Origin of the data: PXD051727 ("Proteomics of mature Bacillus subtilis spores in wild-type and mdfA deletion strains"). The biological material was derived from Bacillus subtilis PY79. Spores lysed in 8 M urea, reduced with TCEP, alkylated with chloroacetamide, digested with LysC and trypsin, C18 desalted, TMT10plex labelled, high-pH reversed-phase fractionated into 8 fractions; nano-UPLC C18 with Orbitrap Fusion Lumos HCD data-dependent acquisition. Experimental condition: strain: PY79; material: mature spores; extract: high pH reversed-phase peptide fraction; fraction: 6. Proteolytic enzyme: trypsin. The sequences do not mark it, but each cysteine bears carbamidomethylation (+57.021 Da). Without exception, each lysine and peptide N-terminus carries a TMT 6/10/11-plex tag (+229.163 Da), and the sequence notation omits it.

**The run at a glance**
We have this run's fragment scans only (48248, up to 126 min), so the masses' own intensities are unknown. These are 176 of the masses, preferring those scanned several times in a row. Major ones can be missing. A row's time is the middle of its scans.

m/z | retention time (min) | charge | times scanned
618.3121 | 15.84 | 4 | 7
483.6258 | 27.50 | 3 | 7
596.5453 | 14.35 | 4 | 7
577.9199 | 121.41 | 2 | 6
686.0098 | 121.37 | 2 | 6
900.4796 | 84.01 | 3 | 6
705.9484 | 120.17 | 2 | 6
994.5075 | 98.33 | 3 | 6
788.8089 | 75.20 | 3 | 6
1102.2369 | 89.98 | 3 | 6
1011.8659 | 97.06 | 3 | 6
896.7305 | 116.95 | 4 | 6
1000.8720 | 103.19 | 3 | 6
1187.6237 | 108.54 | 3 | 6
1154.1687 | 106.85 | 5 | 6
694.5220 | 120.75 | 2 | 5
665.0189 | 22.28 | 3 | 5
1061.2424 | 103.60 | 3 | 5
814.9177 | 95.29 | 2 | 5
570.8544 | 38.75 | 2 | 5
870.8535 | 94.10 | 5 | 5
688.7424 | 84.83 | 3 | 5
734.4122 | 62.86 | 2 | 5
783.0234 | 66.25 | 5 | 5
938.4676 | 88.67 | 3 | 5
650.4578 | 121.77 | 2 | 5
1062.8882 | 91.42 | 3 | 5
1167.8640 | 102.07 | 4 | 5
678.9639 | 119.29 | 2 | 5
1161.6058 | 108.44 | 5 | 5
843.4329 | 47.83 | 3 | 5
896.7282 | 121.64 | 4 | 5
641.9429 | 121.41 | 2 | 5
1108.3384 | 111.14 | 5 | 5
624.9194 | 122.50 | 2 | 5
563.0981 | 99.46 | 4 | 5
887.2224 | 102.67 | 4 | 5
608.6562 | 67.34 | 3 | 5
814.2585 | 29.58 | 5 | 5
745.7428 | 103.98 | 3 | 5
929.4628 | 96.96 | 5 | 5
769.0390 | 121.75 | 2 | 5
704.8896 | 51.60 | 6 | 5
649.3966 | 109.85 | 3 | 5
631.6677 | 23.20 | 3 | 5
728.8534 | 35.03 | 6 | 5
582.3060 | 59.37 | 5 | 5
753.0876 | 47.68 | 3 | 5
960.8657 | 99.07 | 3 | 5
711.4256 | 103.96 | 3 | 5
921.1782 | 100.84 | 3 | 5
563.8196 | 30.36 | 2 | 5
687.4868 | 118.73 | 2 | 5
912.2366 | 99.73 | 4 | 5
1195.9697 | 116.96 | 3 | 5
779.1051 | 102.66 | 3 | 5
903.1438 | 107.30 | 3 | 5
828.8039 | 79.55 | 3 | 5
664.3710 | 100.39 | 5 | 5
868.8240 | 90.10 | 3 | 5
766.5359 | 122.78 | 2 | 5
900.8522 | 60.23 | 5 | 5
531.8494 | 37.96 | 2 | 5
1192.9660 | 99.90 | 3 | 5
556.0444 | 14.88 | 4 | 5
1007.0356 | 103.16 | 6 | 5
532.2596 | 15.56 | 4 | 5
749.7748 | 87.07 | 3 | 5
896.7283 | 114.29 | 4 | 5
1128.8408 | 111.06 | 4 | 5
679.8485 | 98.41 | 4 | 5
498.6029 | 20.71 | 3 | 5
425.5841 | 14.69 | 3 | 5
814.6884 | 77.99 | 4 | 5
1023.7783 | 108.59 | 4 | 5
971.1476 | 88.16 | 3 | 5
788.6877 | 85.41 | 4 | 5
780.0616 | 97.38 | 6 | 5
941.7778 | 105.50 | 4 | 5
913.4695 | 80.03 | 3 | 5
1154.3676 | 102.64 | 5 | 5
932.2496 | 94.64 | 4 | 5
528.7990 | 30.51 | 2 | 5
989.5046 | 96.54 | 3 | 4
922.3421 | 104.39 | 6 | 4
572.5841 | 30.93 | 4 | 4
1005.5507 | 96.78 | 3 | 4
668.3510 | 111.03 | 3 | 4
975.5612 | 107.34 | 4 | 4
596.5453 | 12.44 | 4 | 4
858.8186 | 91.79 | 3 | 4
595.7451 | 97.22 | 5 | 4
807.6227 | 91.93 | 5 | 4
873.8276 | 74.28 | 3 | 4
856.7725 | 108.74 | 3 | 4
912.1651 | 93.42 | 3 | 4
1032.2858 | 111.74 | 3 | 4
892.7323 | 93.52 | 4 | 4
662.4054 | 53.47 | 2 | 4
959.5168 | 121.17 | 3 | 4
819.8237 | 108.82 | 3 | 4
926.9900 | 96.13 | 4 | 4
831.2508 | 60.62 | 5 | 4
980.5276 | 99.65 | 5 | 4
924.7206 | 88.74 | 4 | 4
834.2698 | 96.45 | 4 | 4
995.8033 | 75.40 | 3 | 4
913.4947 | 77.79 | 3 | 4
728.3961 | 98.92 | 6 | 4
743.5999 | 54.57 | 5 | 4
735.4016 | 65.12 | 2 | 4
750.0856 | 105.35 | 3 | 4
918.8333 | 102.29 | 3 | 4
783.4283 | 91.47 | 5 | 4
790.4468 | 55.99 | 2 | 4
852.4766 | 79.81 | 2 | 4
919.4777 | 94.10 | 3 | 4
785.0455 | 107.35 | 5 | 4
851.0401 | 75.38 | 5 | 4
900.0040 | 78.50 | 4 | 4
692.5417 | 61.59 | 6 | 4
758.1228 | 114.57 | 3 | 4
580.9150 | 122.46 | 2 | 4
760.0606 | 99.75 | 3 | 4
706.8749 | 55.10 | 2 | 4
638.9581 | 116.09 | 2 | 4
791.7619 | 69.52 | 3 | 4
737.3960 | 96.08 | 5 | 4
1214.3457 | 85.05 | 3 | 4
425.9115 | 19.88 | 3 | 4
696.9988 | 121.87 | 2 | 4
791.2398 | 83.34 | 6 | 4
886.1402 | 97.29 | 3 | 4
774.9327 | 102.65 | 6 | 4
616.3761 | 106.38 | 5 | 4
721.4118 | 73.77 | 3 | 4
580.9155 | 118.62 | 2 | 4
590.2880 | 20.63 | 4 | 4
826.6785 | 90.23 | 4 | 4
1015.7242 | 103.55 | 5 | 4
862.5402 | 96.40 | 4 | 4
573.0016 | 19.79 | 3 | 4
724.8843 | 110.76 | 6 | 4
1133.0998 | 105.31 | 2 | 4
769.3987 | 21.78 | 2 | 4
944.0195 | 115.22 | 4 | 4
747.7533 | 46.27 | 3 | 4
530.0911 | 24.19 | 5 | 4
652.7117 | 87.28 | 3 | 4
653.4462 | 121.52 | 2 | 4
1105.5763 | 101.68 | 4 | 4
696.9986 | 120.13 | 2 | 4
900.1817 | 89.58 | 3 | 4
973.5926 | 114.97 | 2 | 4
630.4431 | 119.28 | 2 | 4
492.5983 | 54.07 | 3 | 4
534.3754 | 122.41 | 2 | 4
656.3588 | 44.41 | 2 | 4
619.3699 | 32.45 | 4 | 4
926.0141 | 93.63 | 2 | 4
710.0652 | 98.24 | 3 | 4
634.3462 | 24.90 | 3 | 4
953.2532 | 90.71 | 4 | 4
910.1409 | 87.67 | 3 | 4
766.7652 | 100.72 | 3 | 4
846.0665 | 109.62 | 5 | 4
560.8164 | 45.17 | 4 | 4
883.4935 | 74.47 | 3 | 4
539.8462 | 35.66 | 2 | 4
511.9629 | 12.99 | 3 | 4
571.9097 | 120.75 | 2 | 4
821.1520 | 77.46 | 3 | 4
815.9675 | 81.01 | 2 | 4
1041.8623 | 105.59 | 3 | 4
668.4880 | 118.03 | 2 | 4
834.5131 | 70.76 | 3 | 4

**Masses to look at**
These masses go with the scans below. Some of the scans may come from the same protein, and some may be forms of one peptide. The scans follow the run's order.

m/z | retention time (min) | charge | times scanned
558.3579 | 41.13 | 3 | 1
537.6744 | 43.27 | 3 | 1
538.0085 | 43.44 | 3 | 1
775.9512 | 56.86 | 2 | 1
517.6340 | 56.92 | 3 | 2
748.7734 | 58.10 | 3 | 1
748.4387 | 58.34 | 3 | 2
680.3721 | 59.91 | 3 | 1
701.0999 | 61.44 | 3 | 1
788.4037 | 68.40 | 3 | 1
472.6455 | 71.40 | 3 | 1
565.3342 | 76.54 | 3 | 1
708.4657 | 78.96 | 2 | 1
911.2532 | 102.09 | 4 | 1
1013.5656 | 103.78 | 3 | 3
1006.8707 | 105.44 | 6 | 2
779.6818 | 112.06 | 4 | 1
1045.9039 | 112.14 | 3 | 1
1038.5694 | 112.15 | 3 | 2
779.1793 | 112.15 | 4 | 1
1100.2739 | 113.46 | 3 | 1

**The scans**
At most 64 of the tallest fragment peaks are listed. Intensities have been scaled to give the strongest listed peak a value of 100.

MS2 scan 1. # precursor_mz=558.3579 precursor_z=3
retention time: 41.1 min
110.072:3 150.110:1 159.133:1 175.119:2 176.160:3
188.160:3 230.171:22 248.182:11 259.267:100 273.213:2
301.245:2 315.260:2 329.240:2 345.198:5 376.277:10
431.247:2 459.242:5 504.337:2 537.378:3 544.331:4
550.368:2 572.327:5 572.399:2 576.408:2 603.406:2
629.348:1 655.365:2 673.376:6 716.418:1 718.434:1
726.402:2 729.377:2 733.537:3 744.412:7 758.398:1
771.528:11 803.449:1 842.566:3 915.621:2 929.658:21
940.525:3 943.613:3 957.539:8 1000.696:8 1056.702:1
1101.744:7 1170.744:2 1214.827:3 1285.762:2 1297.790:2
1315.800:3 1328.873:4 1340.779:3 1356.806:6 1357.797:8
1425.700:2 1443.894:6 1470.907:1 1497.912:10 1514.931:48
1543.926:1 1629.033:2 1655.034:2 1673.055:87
Interpreted peaks: y1 +K = 376.277; y2 +K = 733.537; y4 +PV = 929.658; y5 +A = 1000.696; y6 +T = 1101.744; y7 +L = 1214.827; y8 +N = 1328.873; b1 +D = 345.198; b2 +N = 459.242; b3 +L = 572.327; b4 +T = 673.376; b5 +A = 744.412; b7 +PV = 940.525; b8 +K = 1297.790; b4-H2O = 655.365; b5-H2O = 726.402; a2 = 431.247; a3 = 544.331; a5 = 716.418; precursor = 1673.055; intact tag = 230.171
Possible sequences: {"DNLTAPVKK": "99%"}
Source protein: D-alanyl-D-alanine carboxypeptidase DacA (dacA, P08750)

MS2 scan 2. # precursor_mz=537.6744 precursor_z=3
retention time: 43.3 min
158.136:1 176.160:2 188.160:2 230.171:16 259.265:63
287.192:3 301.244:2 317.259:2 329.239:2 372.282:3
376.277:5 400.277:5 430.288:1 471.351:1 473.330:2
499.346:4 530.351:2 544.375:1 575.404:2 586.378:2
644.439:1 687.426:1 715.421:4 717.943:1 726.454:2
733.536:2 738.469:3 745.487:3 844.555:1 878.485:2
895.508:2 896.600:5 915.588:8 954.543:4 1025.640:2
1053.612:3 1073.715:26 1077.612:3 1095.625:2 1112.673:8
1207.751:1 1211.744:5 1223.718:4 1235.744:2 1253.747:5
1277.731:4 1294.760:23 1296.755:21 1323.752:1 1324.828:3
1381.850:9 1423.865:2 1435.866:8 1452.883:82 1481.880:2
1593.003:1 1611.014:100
Interpreted peaks: y1 +K = 376.277; y2 +K = 733.536; y3 +Y = 896.600; y4 +E = 1025.640; y5 +S = 1112.673; y6 +V = 1211.744; y7 +L = 1324.828; b1 +G = 287.192; b2 +L = 400.277; b3 +V = 499.346; b4 +S = 586.378; b5 +E = 715.421; b6 +Y = 878.485; b7 +K = 1235.744; a2 = 372.282; a3 = 471.351; a5 = 687.426; a7 = 1207.751; precursor = 1611.014; intact tag = 230.171
Possible sequences: {"GLVSEYKK": "90%"}
Source protein: D-alanyl-D-alanine carboxypeptidase DacA (dacA, P08750)

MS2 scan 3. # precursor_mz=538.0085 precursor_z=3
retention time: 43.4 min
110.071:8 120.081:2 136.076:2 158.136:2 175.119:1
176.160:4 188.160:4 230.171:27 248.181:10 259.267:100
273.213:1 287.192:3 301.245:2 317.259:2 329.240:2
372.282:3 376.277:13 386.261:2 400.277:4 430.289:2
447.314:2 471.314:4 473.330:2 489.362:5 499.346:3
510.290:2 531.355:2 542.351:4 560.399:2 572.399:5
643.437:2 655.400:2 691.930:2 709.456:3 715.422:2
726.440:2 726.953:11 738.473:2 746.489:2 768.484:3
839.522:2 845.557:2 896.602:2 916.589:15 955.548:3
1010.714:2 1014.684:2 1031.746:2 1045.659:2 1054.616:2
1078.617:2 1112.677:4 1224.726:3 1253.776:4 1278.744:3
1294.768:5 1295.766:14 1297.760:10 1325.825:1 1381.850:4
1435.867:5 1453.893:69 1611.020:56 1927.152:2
Interpreted peaks: y1 +K = 376.277; y3 +YK = 896.602; y5 +SE = 1112.677; b1 +G = 287.192; b2 +L = 400.277; b3 +V = 499.346; b5 +SE = 715.422; a2 = 372.282; precursor = 1611.020; imm(Y) = 136.076; intact tag = 230.171
Possible sequences: {"GLVSEYKK isolated at M+1": "60%"}
Source protein: D-alanyl-D-alanine carboxypeptidase DacA (dacA, P08750), if the peptide is right

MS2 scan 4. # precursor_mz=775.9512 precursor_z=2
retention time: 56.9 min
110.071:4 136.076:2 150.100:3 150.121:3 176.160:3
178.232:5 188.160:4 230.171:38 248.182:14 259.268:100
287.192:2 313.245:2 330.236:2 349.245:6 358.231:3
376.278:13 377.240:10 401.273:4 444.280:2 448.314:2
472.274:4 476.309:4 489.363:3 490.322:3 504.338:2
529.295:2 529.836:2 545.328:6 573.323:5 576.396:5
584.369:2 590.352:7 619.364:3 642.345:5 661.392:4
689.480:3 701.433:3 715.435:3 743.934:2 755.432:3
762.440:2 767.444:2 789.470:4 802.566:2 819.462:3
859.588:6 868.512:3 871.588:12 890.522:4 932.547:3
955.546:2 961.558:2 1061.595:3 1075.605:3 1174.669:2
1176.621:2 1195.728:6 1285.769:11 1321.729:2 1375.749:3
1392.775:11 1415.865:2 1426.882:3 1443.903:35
Interpreted peaks: y1 +K = 376.278; y2 +N = 490.322; y3 +E = 619.364; y5 +GL = 789.470; y6 +T = 890.522; y7 +A = 961.558; y8 +N = 1075.605; y9 +V = 1174.669; b1 +F = 377.240; b2 +V = 476.309; b3 +N = 590.352; b4 +A = 661.392; b5 +T = 762.440; b6 +G = 819.462; b7 +L = 932.547; b8 +E = 1061.595; y7-H2O²⁺ = 472.274; y8-H2O²⁺ = 529.295; b3-NH3 = 573.323; a1 = 349.245; a2 = 448.314; precursor-NH3²⁺ = 767.444; intact tag = 230.171
Possible sequences: {"FVNATGLENK": "99%"}
Source protein: D-alanyl-D-alanine carboxypeptidase DacA (dacA, P08750)

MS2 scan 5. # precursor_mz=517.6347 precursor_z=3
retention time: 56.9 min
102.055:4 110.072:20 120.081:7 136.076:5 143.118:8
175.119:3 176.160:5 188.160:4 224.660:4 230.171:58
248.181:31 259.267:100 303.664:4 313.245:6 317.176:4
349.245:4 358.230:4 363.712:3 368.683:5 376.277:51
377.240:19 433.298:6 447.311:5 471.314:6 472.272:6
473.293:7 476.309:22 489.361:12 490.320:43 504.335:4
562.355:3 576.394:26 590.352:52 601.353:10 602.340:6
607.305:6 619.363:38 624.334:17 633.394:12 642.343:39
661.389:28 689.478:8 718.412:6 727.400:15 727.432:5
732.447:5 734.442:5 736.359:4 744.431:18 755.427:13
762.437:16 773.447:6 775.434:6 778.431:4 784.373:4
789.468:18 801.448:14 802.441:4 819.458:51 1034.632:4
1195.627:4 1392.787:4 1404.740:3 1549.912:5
The same neutral mass as scan 4, at another charge and at about the same time. The peaks in common include scan 4's b3, b4, b5, b6, y1, y2, y3 and y5.
Interpreted peaks: y1 +K = 376.277; y2 +N = 490.320; y3 +E = 619.363; y4 +L = 732.447; y5 +G = 789.468; b1 +F = 377.240; b2 +V = 476.309; b3 +N = 590.352; b4 +A = 661.389; b5 +T = 762.437; b6 +G = 819.458; y2-NH3 = 473.293; y3-H2O = 601.353; y3-NH3 = 602.340; y7-H2O²⁺ = 472.272; b5-H2O = 744.431; b6-H2O = 801.448; a1 = 349.245; a3 = 562.355; a4 = 633.394; a5 = 734.442; imm(E) = 102.055; imm(F) = 120.081; intact tag = 230.171
Possible sequences: {"FVNATGLENK": "99%"}
Source protein: D-alanyl-D-alanine carboxypeptidase DacA (dacA, P08750)

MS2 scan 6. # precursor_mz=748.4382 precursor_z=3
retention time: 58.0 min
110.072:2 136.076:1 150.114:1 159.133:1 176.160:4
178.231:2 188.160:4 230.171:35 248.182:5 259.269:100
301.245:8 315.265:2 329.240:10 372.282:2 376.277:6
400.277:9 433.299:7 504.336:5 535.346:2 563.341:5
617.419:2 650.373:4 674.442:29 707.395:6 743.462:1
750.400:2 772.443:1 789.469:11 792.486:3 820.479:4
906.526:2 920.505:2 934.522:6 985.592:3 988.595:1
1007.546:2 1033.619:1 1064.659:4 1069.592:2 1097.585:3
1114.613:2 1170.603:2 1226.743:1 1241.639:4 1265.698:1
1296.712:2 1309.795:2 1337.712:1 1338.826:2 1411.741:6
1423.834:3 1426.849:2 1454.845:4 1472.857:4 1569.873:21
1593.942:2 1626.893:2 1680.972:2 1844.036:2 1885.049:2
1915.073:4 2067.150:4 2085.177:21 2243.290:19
Interpreted peaks: y1 +K = 376.277; y2 +G = 433.299; y3 +A = 504.336; y4 +L = 617.419; y5 +G = 674.442; y6 +D = 789.469; y8 +YK = 1309.795; y9 +N = 1423.834; y11 +GI = 1593.942; y12 +S = 1680.972; y13 +Y = 1844.036; y14 +A = 1915.073; b1 +V = 329.240; b2 +A = 400.277; b3 +Y = 563.341; b4 +S = 650.373; b5 +G = 707.395; b6 +I = 820.479; b7 +N = 934.522; b8 +Y = 1097.585; b9 +K = 1454.845; b10 +D = 1569.873; b11 +G = 1626.893; y6-NH3 = 772.443; a1 = 301.245; a2 = 372.282; a3 = 535.346; a6 = 792.486; a7 = 906.526; a8 = 1069.592; a9 = 1426.849; internal-NYKD = 750.400; imm(Y) = 136.076; intact tag = 230.171
Possible sequences: {"VAYSGINYKDGLAGK": "99%"}
Source protein: Putative quinone oxidoreductase YhfP (yhfP, O07615)

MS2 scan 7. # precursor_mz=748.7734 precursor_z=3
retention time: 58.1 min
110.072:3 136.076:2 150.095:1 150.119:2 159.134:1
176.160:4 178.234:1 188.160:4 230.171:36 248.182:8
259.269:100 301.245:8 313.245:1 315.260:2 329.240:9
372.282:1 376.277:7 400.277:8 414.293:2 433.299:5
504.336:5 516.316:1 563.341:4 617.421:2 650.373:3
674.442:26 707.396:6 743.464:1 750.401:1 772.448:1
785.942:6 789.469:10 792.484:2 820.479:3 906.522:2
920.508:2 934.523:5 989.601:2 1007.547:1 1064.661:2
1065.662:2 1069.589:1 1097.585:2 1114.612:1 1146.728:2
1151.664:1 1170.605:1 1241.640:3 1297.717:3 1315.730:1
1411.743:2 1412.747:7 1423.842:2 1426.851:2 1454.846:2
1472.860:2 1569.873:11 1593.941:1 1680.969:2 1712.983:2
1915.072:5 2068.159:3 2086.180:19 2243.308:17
Interpreted peaks: y1 +K = 376.277; y2 +G = 433.299; y3 +A = 504.336; y4 +L = 617.421; y5 +G = 674.442; y6 +D = 789.469; y7 +K = 1146.728; y9 +NY = 1423.842; y11 +GI = 1593.941; y12 +S = 1680.969; y14 +AY = 1915.072; b1 +V = 329.240; b2 +A = 400.277; b3 +Y = 563.341; b4 +S = 650.373; b5 +G = 707.396; b6 +I = 820.479; b7 +N = 934.523; b8 +Y = 1097.585; b9 +K = 1454.846; b10 +D = 1569.873; y6-NH3 = 772.448; a1 = 301.245; a2 = 372.282; a6 = 792.484; a7 = 906.522; a8 = 1069.589; a9 = 1426.851; precursor = 2243.308; internal-NYKD = 750.401; imm(Y) = 136.076; intact tag = 230.171
Possible sequences: {"VAYSGINYKDGLAGK isolated at M+1": "99%"}
Source protein: Putative quinone oxidoreductase YhfP (yhfP, O07615)

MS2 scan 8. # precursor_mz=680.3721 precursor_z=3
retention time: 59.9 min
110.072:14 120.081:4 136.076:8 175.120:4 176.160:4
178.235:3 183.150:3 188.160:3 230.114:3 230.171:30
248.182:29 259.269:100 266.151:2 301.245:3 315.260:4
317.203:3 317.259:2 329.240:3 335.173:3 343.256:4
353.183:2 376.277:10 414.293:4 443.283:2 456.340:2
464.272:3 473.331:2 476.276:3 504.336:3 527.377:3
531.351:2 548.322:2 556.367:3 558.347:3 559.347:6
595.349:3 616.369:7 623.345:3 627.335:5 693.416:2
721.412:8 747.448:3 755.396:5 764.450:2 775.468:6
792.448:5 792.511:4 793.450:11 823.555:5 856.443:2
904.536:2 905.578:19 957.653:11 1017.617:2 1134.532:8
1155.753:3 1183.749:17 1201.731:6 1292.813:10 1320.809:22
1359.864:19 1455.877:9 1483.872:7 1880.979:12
Interpreted peaks: y1 +R = 175.120; y5 = 905.578; b1 +S = 317.203; b2 +F = 464.272; b3 +Y = 627.335; b4 +Q = 755.396; b5 +T = 856.443; b7 +YD = 1134.532; y4-NH3 = 775.468; imm(F) = 120.081; imm(Y) = 136.076; intact tag = 230.171
Possible sequences: {"SFYQTYDIPYKR": "90%"}
Source protein: Uncharacterized ATPase YjoB (yjoB, O34703)

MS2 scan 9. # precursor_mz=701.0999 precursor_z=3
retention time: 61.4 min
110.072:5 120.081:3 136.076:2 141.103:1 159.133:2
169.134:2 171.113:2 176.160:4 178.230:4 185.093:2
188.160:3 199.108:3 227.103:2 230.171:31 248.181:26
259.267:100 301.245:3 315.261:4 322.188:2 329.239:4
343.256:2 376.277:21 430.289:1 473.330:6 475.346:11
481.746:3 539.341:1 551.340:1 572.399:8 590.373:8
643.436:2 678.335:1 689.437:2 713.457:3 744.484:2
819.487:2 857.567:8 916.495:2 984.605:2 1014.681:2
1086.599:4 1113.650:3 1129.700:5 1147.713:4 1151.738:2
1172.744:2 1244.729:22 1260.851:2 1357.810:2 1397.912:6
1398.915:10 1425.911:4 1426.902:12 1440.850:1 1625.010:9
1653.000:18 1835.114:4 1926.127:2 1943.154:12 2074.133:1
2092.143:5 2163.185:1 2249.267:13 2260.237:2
Interpreted peaks: y1 +K = 376.277; y2 +V = 475.346; y3 +P = 572.399; y4 +A = 643.436; y5 +T = 744.484; y6 +L = 857.567; b1 +V = 329.239; b2 +T = 430.289; b5 +LNK = 1014.681; b6 +D = 1129.700; b7 +N(deam) = 1244.729; b8 +L = 1357.810; b9-H2O = 1440.850; a1 = 301.245; intact tag = 230.171
Possible sequences: {"VTLNKDN(deam)LTAPVK": "99%"}
Source protein: D-alanyl-D-alanine carboxypeptidase DacA (dacA, P08750)

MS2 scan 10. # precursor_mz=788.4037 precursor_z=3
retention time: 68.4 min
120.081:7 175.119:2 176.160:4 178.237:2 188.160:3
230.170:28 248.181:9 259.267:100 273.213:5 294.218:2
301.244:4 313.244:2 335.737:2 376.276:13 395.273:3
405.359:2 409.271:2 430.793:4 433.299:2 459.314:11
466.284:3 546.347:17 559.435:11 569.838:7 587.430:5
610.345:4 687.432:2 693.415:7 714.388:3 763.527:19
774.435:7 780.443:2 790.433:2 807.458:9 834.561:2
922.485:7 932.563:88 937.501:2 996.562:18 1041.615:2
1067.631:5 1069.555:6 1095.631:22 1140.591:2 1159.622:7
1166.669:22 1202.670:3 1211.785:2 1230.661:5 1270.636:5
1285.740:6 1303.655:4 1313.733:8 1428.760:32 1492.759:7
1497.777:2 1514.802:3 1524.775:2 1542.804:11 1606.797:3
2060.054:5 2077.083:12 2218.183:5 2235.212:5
Interpreted peaks: y1 +K = 376.276; y3 +SM(ox) = 610.345; b1 +K = 587.430; b1²⁺ = 294.218; b4 +M(ox)FD = 996.562; b5 +Y = 1159.622; b6 +A = 1230.661; b8 +FD = 1492.759; b9 +N = 1606.797; y2-CH4SO = 459.314; y3-CH4SO = 546.347; y4-CH4SO = 693.415; y5-CH4SO = 807.458; y6-CH4SO = 922.485; y7-CH4SO = 1069.555; y8-CH4SO = 1140.591; y9-CH4SO = 1303.655; b4-CH4SO = 932.563; b5-CH4SO = 1095.631; b6-CH4SO = 1166.669; b7-CH4SO = 1313.733; b8-CH4SO = 1428.760; b9-CH4SO = 1542.804; a1 = 559.435; a6 = 1202.670; imm(F) = 120.081; intact tag = 230.170
Possible sequences: {"KM(ox)FDYAFDNFSM(ox)K": "90%"}
Source protein: D-alanyl-D-alanine carboxypeptidase DacA (dacA, P08750)

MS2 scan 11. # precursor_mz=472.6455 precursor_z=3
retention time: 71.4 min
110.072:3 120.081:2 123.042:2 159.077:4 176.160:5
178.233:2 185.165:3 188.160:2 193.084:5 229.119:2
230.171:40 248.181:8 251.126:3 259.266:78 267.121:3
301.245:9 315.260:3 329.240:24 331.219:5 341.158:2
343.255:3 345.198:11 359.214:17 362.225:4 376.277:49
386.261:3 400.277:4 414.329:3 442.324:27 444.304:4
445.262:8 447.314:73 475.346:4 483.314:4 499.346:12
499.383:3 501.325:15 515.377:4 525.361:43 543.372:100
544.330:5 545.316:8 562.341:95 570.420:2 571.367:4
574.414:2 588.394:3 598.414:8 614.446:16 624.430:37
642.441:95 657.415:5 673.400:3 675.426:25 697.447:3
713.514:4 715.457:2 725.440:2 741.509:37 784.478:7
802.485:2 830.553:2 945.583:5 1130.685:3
Interpreted peaks: y1 +K = 376.277; y2 +A = 447.314; y3 +N(deam) = 562.341; y4 +L = 675.426; b1 +V = 329.240; b2 +I = 442.324; b3 +T = 543.372; b4 +V = 642.441; b5 +V = 741.509; y3-H2O = 544.330; y3-NH3 = 545.316; y4-H2O = 657.415; b3-H2O = 525.361; b4-H2O = 624.430; a1 = 301.245; a2 = 414.329; a3 = 515.377; a4 = 614.446; a5 = 713.514; internal-LN(deam) = 229.119; intact tag = 230.171
Possible sequences: {"VITVVLN(deam)AK": "99%"}
Source protein: D-alanyl-D-alanine carboxypeptidase DacA (dacA, P08750)

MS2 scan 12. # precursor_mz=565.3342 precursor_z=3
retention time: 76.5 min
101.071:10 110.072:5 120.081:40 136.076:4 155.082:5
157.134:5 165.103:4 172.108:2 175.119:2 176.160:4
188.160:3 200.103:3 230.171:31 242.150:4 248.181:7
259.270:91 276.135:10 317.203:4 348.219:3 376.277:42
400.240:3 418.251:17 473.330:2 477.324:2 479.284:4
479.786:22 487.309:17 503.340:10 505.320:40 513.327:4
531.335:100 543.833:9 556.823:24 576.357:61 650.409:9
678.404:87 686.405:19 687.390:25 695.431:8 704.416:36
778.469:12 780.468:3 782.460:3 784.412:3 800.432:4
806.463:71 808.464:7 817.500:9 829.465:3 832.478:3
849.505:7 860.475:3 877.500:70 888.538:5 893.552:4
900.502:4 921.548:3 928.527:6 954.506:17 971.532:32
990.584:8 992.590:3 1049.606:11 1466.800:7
Interpreted peaks: y1 +K = 376.277; y2 +E = 505.320; y3 +A = 576.357; y4 +Q = 704.416; y5 +L = 817.500; y6 +A = 888.538; b1 +S = 317.203; b2 +T = 418.251; b3 +L = 531.335; b4 +F = 678.404; b5 +Q = 806.463; b6 +A = 877.500; b7 +L = 990.584; y2-H2O = 487.309; y4-H2O = 686.405; y4-NH3 = 687.390; b2-H2O = 400.240; b3-H2O = 513.327; b6-NH3 = 860.475; a3 = 503.340; a4 = 650.409; a5 = 778.469; a6 = 849.505; internal-QA-CO = 172.108; internal-QA = 200.103; internal-LQ = 242.150; internal-FQ = 276.135; imm(Q) = 101.071; imm(F) = 120.081; intact tag = 230.171
Possible sequences: {"STLFQALQAEK": "99%"}
Source protein: Putative quinone oxidoreductase YhfP (yhfP, O07615)

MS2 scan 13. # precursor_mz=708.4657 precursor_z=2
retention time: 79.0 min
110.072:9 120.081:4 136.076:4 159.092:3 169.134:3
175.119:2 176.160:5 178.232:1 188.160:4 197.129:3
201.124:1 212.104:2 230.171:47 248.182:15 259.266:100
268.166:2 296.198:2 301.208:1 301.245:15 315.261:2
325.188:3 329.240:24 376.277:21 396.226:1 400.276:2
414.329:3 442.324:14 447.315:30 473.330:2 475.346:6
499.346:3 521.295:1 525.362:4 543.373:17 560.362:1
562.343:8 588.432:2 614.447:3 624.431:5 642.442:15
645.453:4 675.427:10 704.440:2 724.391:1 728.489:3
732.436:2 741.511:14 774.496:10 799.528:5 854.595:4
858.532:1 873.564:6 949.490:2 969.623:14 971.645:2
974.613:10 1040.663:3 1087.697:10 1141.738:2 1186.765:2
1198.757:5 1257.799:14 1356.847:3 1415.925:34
Same neutral mass as scan 11, in a different charge state, but 8 min later. Shared peaks include scan 11's b2, b3, b4, b5, y1, y2, y3 and y4.
Interpreted peaks: y1 +K = 376.277; y2 +A = 447.315; y3 +N(deam) = 562.343; y4 +L = 675.427; y5 +V = 774.496; y6 +V = 873.564; y7 +T = 974.613; y8 +I = 1087.697; b1 +V = 329.240; b2 +I = 442.324; b3 +T = 543.373; b4 +V = 642.442; b5 +V = 741.511; b6 +L = 854.595; b7 +N(deam) = 969.623; b8 +A = 1040.663; b3-H2O = 525.362; b4-H2O = 624.431; a1 = 301.245; a2 = 414.329; a4 = 614.447; precursor = 1415.925; internal-TV = 201.124; intact tag = 230.171
Possible sequences: {"VITVVLN(deam)AK": "99%"}
Source protein: D-alanyl-D-alanine carboxypeptidase DacA (dacA, P08750)

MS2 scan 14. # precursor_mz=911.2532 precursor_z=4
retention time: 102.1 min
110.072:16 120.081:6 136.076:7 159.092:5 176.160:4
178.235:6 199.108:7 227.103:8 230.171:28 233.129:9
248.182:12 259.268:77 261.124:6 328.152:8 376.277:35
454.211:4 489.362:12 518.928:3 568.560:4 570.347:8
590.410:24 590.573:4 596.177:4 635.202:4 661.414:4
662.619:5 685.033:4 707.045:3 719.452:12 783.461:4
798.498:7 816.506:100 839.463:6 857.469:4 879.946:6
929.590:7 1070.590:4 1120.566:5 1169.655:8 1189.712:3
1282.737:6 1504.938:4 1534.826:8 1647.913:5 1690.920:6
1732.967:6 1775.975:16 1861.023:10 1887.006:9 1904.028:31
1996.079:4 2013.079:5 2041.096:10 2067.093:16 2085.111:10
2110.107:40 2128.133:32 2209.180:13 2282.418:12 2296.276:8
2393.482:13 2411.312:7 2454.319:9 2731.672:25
Interpreted peaks: no assignments
Possible sequences: unidentified

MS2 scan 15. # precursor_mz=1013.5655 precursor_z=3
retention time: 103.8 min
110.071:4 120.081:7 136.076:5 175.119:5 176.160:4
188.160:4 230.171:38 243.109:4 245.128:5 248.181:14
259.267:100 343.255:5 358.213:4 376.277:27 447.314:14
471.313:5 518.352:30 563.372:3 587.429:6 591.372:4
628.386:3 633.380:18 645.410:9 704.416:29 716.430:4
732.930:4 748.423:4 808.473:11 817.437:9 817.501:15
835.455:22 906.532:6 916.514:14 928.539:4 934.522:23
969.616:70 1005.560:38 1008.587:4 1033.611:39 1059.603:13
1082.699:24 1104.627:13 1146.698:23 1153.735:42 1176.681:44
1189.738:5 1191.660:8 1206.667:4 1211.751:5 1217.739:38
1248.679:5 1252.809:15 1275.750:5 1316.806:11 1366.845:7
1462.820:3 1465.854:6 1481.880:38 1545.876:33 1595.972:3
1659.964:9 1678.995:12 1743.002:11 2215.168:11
Interpreted peaks: y1 +R = 175.119; y5 = 645.410; y6 +Y = 808.473; y8 +TV = 1008.587; y10 +PA = 1176.681; y11 +V = 1275.750; b1 +I = 343.255; b2 +Q = 471.313; b5 +YGG = 748.423; b6 +S = 835.455; b7 +V = 934.522; b8 +A = 1005.560; b9 +V = 1104.627; b10 +S = 1191.660; b11 +G = 1248.679; b13 +LT = 1462.820; y5-NH3 = 628.386; b6-H2O = 817.437; b7-H2O = 916.514; a7 = 906.532; internal-PFI = 358.213; imm(F) = 120.081; imm(Y) = 136.076; intact tag = 230.171
Possible sequences: {"IQYGGSVAVSGLTGGGEVPATVYPFILR isolated at M+1": "90%"}
Source protein: Putative quinone oxidoreductase YhfP (yhfP, O07615)

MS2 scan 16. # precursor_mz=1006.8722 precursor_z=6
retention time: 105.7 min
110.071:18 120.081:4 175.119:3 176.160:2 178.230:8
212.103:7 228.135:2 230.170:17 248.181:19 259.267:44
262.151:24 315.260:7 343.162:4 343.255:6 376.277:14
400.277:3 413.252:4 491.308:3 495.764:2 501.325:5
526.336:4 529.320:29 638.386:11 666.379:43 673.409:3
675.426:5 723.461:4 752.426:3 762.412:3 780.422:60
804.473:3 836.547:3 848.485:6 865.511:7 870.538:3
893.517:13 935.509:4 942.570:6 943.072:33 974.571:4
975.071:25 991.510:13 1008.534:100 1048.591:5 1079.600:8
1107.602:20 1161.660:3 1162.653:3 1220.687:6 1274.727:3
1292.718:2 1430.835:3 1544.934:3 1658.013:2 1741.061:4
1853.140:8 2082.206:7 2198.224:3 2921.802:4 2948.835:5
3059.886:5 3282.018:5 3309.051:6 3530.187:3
Interpreted peaks: no assignments
Possible sequences: no confident match

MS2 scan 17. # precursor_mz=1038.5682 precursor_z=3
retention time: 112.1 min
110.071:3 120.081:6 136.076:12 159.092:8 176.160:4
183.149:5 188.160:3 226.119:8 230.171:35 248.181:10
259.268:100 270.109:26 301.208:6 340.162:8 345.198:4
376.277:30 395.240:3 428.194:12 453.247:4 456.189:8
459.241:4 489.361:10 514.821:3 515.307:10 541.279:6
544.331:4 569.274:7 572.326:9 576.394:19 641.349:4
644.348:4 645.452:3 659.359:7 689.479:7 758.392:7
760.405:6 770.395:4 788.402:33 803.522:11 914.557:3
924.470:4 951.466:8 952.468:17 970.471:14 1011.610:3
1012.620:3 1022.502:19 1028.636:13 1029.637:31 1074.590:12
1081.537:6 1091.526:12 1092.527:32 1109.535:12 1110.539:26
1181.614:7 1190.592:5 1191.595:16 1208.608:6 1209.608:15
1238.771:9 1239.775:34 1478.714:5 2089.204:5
Interpreted peaks: y1 +K = 376.277; y2 +L = 489.361; y3 +S = 576.394; y4 +L = 689.479; y5 +N = 803.522; y7 +PQ = 1028.636; y7²⁺ = 514.821; y9 +PL = 1238.771; b1 +D = 345.198; b3 +GG = 459.241; b4 +L = 572.326; b5 +S = 659.359; b6 +E = 788.402; b7 +Y = 951.466; b8 +A = 1022.502; b9 +S = 1109.535; b10 +V = 1208.608; y6-NH3 = 914.557; y7-NH3 = 1011.610; b5-H2O = 641.349; b6-H2O = 770.395; b9-H2O = 1091.526; b10-H2O = 1190.592; a4 = 544.331; a6 = 760.405; a9 = 1081.537; internal-PGD = 270.109; internal-PQN = 340.162; internal-LPQN = 453.247; internal-PGDW = 456.189; internal-PGDWL = 569.274; imm(Y) = 136.076; imm(W) = 159.092; intact tag = 230.171; y7-NH3 13C = 1012.620
Possible sequences: {"DGGLSEYASVPGDWLVPLPQNLSLK": "99%"}
Source protein: Putative quinone oxidoreductase YhfP (yhfP, O07615)

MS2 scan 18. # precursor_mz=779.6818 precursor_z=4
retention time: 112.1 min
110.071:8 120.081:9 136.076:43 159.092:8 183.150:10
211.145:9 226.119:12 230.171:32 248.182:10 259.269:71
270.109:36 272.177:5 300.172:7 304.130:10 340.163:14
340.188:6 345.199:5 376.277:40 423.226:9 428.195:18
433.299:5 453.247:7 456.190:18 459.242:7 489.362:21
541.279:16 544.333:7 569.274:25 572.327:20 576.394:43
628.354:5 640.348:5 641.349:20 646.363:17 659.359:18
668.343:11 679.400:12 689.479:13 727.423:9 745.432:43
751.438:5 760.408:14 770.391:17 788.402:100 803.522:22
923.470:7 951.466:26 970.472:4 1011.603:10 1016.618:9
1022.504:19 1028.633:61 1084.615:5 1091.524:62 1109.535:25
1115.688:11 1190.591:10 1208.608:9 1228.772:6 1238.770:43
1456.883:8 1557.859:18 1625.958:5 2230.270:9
Interpreted peaks: y1 +K = 376.277; y2 +L = 489.362; y3 +S = 576.394; y4 +L = 689.479; y5 +N = 803.522; y7 +PQ = 1028.633; y9 +PL = 1238.770; b1 +D = 345.199; b3 +GG = 459.242; b4 +L = 572.327; b5 +S = 659.359; b6 +E = 788.402; b7 +Y = 951.466; b8 +A = 1022.504; b9 +S = 1109.535; b10 +V = 1208.608; y7-NH3 = 1011.603; b5-H2O = 641.349; b6-H2O = 770.391; b9-H2O = 1091.524; b10-H2O = 1190.591; a4 = 544.333; a6 = 760.408; a7 = 923.470; internal-PL-CO = 183.150; internal-PL = 211.145; internal-PQ = 226.119; internal-PGD = 270.109; internal-WL-CO = 272.177; internal-WL = 300.172; internal-PQN = 340.163; internal-LPQN = 453.247; internal-PGDW = 456.190; internal-PGDWL = 569.274; internal-PGDWLV = 668.343; imm(Y) = 136.076; imm(W) = 159.092; intact tag = 230.171
Possible sequences: {"DGGLSEYASVPGDWLVPLPQNLSLK isolated at M+2": "99%"}
Source protein: Putative quinone oxidoreductase YhfP (yhfP, O07615)

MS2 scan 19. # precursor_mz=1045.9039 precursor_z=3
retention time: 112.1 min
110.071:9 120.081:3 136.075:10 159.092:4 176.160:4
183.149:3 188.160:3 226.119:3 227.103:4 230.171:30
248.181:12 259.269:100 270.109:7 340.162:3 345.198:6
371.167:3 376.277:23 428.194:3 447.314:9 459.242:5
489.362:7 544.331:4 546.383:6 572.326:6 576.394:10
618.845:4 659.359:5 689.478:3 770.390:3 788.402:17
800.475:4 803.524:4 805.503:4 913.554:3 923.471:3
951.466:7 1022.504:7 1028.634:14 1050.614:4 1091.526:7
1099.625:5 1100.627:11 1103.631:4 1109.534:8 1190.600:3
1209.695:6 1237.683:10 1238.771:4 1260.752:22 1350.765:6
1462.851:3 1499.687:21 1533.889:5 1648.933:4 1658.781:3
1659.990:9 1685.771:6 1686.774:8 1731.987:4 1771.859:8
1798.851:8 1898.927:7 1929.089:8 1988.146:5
Against scan 17, the neutral mass is about 22.01 Da heavier. Shared peaks include scan 17's b9, y1, y2, y3, y4, y5, y7 and y9.
Interpreted peaks: y1 +K = 376.277; y2 +L = 489.362; y3 +S = 576.394; y4 +L = 689.478; y5 +N = 803.524; y7 +PQ = 1028.634; y9 +PL = 1238.771; b1 +D = 345.198; b3 +GG = 459.242; b4 +L = 572.326; b5 +S = 659.359; b6 +E = 788.402; b7 +Y = 951.466; b8 +A = 1022.504; b9 +S = 1109.534; b13 = 1499.687; b14 +W = 1685.771; b15 +L = 1798.851; b6-H2O = 770.390; b9-H2O = 1091.526; b10-H2O = 1190.600; a4 = 544.331; a7 = 923.471; internal-PQN = 340.162; imm(Y) = 136.075; imm(W) = 159.092; intact tag = 230.171; b14 13C = 1686.774
Possible sequences: {"DGGLSEYASVPGDWLVPLPQNLSLK and a sodium ion in place of a proton (+21.982 Da), position not fixed by the fragments": "90%"}
Source protein: Putative quinone oxidoreductase YhfP (yhfP, O07615)

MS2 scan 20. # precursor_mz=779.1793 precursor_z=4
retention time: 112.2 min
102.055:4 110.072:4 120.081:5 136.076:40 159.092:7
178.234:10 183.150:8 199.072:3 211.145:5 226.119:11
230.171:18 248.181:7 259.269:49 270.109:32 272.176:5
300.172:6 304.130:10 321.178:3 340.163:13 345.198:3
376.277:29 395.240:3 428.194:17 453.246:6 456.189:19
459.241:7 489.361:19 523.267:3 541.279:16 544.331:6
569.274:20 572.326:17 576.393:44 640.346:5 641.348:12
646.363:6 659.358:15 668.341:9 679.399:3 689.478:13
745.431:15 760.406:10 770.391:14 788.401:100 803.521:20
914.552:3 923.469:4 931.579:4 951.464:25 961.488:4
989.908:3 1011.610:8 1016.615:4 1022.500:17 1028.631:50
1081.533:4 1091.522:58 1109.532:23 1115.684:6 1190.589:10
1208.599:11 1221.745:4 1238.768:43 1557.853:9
The same neutral mass as scan 17, in a different charge state and at about the same time. The peaks in common include scan 17's b10, y1, y2, y3, y4, y5, y7 and y9.
Interpreted peaks: y1 +K = 376.277; y2 +L = 489.361; y3 +S = 576.393; y4 +L = 689.478; y5 +N = 803.521; y6 +Q = 931.579; y7 +P = 1028.631; y9 +PL = 1238.768; b1 +D = 345.198; b3 +GG = 459.241; b4 +L = 572.326; b5 +S = 659.358; b6 +E = 788.401; b7 +Y = 951.464; b8 +A = 1022.500; b9 +S = 1109.532; b10 +V = 1208.599; y6-NH3 = 914.552; y7-NH3 = 1011.610; y9-NH3 = 1221.745; b5-H2O = 641.348; b6-H2O = 770.391; b9-H2O = 1091.522; b10-H2O = 1190.589; a4 = 544.331; a6 = 760.406; a7 = 923.469; a9 = 1081.533; internal-PL-CO = 183.150; internal-PL = 211.145; internal-PQ = 226.119; internal-PGD = 270.109; internal-WL-CO = 272.176; internal-WL = 300.172; internal-PQN = 340.163; internal-LPQN = 453.246; internal-PGDW = 456.189; internal-PGDWL = 569.274; internal-PGDWLV = 668.341; imm(E) = 102.055; imm(Y) = 136.076; imm(W) = 159.092; intact tag = 230.171
Possible sequences: {"DGGLSEYASVPGDWLVPLPQNLSLK": "99%"}
Source protein: Putative quinone oxidoreductase YhfP (yhfP, O07615)

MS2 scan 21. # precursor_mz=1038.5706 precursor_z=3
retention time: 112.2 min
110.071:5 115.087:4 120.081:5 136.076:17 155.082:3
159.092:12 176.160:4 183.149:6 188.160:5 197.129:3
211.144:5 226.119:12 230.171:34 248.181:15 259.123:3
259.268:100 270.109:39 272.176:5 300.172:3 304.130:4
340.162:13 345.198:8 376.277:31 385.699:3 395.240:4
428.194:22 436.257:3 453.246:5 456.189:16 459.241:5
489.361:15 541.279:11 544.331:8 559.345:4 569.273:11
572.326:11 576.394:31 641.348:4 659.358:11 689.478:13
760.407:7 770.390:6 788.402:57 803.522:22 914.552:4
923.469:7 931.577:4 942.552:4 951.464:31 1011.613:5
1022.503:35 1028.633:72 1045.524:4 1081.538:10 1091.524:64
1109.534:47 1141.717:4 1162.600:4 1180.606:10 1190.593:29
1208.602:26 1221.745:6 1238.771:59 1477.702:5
The same neutral mass as scan 20, in a different charge state and at about the same time. Shared peaks include scan 20's y1, y2, y3, y4, y5, y6, y7 and y9.
Interpreted peaks: y1 +K = 376.277; y2 +L = 489.361; y3 +S = 576.394; y4 +L = 689.478; y5 +N = 803.522; y6 +Q = 931.577; y7 +P = 1028.633; y8 +L = 1141.717; y9 +P = 1238.771; b1 +D = 345.198; b3 +GG = 459.241; b4 +L = 572.326; b5 +S = 659.358; b6 +E = 788.402; b7 +Y = 951.464; b8 +A = 1022.503; b9 +S = 1109.534; b10 +V = 1208.602; b13 +PGD = 1477.702; y6-NH3 = 914.552; y7-NH3 = 1011.613; y9-NH3 = 1221.745; b5-H2O = 641.348; b6-H2O = 770.390; b9-H2O = 1091.524; b10-H2O = 1190.593; a4 = 544.331; a6 = 760.407; a7 = 923.469; a9 = 1081.538; a10 = 1180.606; internal-PG = 155.082; internal-PL-CO = 183.149; internal-VP = 197.129; internal-PL = 211.144; internal-PQ = 226.119; internal-PGD = 270.109; internal-WL-CO = 272.176; internal-WL = 300.172; internal-PQN = 340.162; internal-PLPQ = 436.257; internal-LPQN = 453.246; internal-PGDW = 456.189; internal-PGDWL = 569.273; imm(Y) = 136.076; imm(W) = 159.092; intact tag = 230.171
Possible sequences: {"DGGLSEYASVPGDWLVPLPQNLSLK": "99%"}
Source protein: Putative quinone oxidoreductase YhfP (yhfP, O07615)

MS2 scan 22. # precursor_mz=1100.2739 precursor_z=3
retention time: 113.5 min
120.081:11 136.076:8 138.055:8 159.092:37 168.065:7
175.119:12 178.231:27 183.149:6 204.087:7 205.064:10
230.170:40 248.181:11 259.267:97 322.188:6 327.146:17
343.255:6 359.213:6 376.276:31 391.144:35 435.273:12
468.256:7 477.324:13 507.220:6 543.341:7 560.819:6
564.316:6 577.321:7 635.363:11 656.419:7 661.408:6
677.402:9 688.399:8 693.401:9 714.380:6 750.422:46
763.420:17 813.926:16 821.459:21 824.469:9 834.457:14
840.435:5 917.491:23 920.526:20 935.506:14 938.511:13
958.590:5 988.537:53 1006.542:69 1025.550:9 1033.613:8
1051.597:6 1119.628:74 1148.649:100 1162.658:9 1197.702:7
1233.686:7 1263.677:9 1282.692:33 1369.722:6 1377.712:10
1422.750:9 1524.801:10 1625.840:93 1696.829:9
Interpreted peaks: y1 +K = 376.276; y2 +T = 477.324; y4 +SE = 693.401; y5 +G = 750.422; y6 +A = 821.459; y7 +V = 920.526; y8 +I = 1033.613; y9 +E = 1162.658; y10 +A = 1233.686; b1 +E = 359.213; b3 +LY = 635.363; b4 +Q = 763.420; b5 +A = 834.457; b6 +T = 935.506; b7 +A = 1006.542; b8 +I = 1119.628; b9 +Y = 1282.692; b10 +S = 1369.722; b13 +ANA = 1625.840; b6-H2O = 917.491; b7-H2O = 988.537; b11-H2O = 1422.750; imm(Y) = 136.076; intact tag = 230.170
Possible sequences: {"ELYQATAIYSANAAAIAIAEIVAGSETK isolated at M+1": "98%"}
Source protein: D-alanyl-D-alanine carboxypeptidase DacA (dacA, P08750)

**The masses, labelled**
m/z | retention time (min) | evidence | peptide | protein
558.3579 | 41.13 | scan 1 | DNLTAPVKK | dacA
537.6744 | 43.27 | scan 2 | GLVSEYKK | dacA
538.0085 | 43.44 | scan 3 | GLVSEYKK isolated at M+1 (uncertain) | dacA, if the peptide is right
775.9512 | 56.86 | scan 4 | FVNATGLENK | dacA
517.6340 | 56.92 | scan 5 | FVNATGLENK | dacA
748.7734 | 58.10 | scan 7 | VAYSGINYKDGLAGK isolated at M+1 | yhfP
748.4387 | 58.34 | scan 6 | VAYSGINYKDGLAGK | yhfP
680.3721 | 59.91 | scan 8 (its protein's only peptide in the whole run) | SFYQTYDIPYKR | yjoB (rests on one peptide)
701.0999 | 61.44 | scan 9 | VTLNKDN(deam)LTAPVK | dacA
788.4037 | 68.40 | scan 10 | KM(ox)FDYAFDNFSM(ox)K | dacA
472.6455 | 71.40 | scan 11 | VITVVLN(deam)AK | dacA
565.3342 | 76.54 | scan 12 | STLFQALQAEK | yhfP
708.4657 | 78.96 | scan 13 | VITVVLN(deam)AK | dacA
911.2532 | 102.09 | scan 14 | unknown | -
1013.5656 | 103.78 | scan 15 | IQYGGSVAVSGLTGGGEVPATVYPFILR isolated at M+1 | yhfP
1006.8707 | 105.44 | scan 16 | unknown | -
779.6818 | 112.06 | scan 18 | DGGLSEYASVPGDWLVPLPQNLSLK isolated at M+2 | yhfP
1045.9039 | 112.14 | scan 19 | DGGLSEYASVPGDWLVPLPQNLSLK with a sodium ion in place of a proton (+21.982 Da) (unlocalised) | yhfP
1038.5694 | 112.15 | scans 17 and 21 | DGGLSEYASVPGDWLVPLPQNLSLK | yhfP
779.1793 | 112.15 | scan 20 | DGGLSEYASVPGDWLVPLPQNLSLK | yhfP
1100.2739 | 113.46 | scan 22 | ELYQATAIYSANAAAIAIAEIVAGSETK isolated at M+1 | dacA

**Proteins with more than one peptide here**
- Scans 1, 2, 4, 5, 9, 10, 11, 13 and 22: 7 peptides of D-alanyl-D-alanine carboxypeptidase DacA (dacA, P08750). These scans cover residues 122-149, 168-177, 244-251, 280-288, 301-313 and 362-375 of its 443 residues. Scan 3 may belong here too.
- Scans 6, 7, 12, 15, 17, 18, 19, 20 and 21: 4 peptides of Putative quinone oxidoreductase YhfP (yhfP, O07615). These scans cover residues 2-12, 38-52, 99-123 and 237-264 of its 330 residues.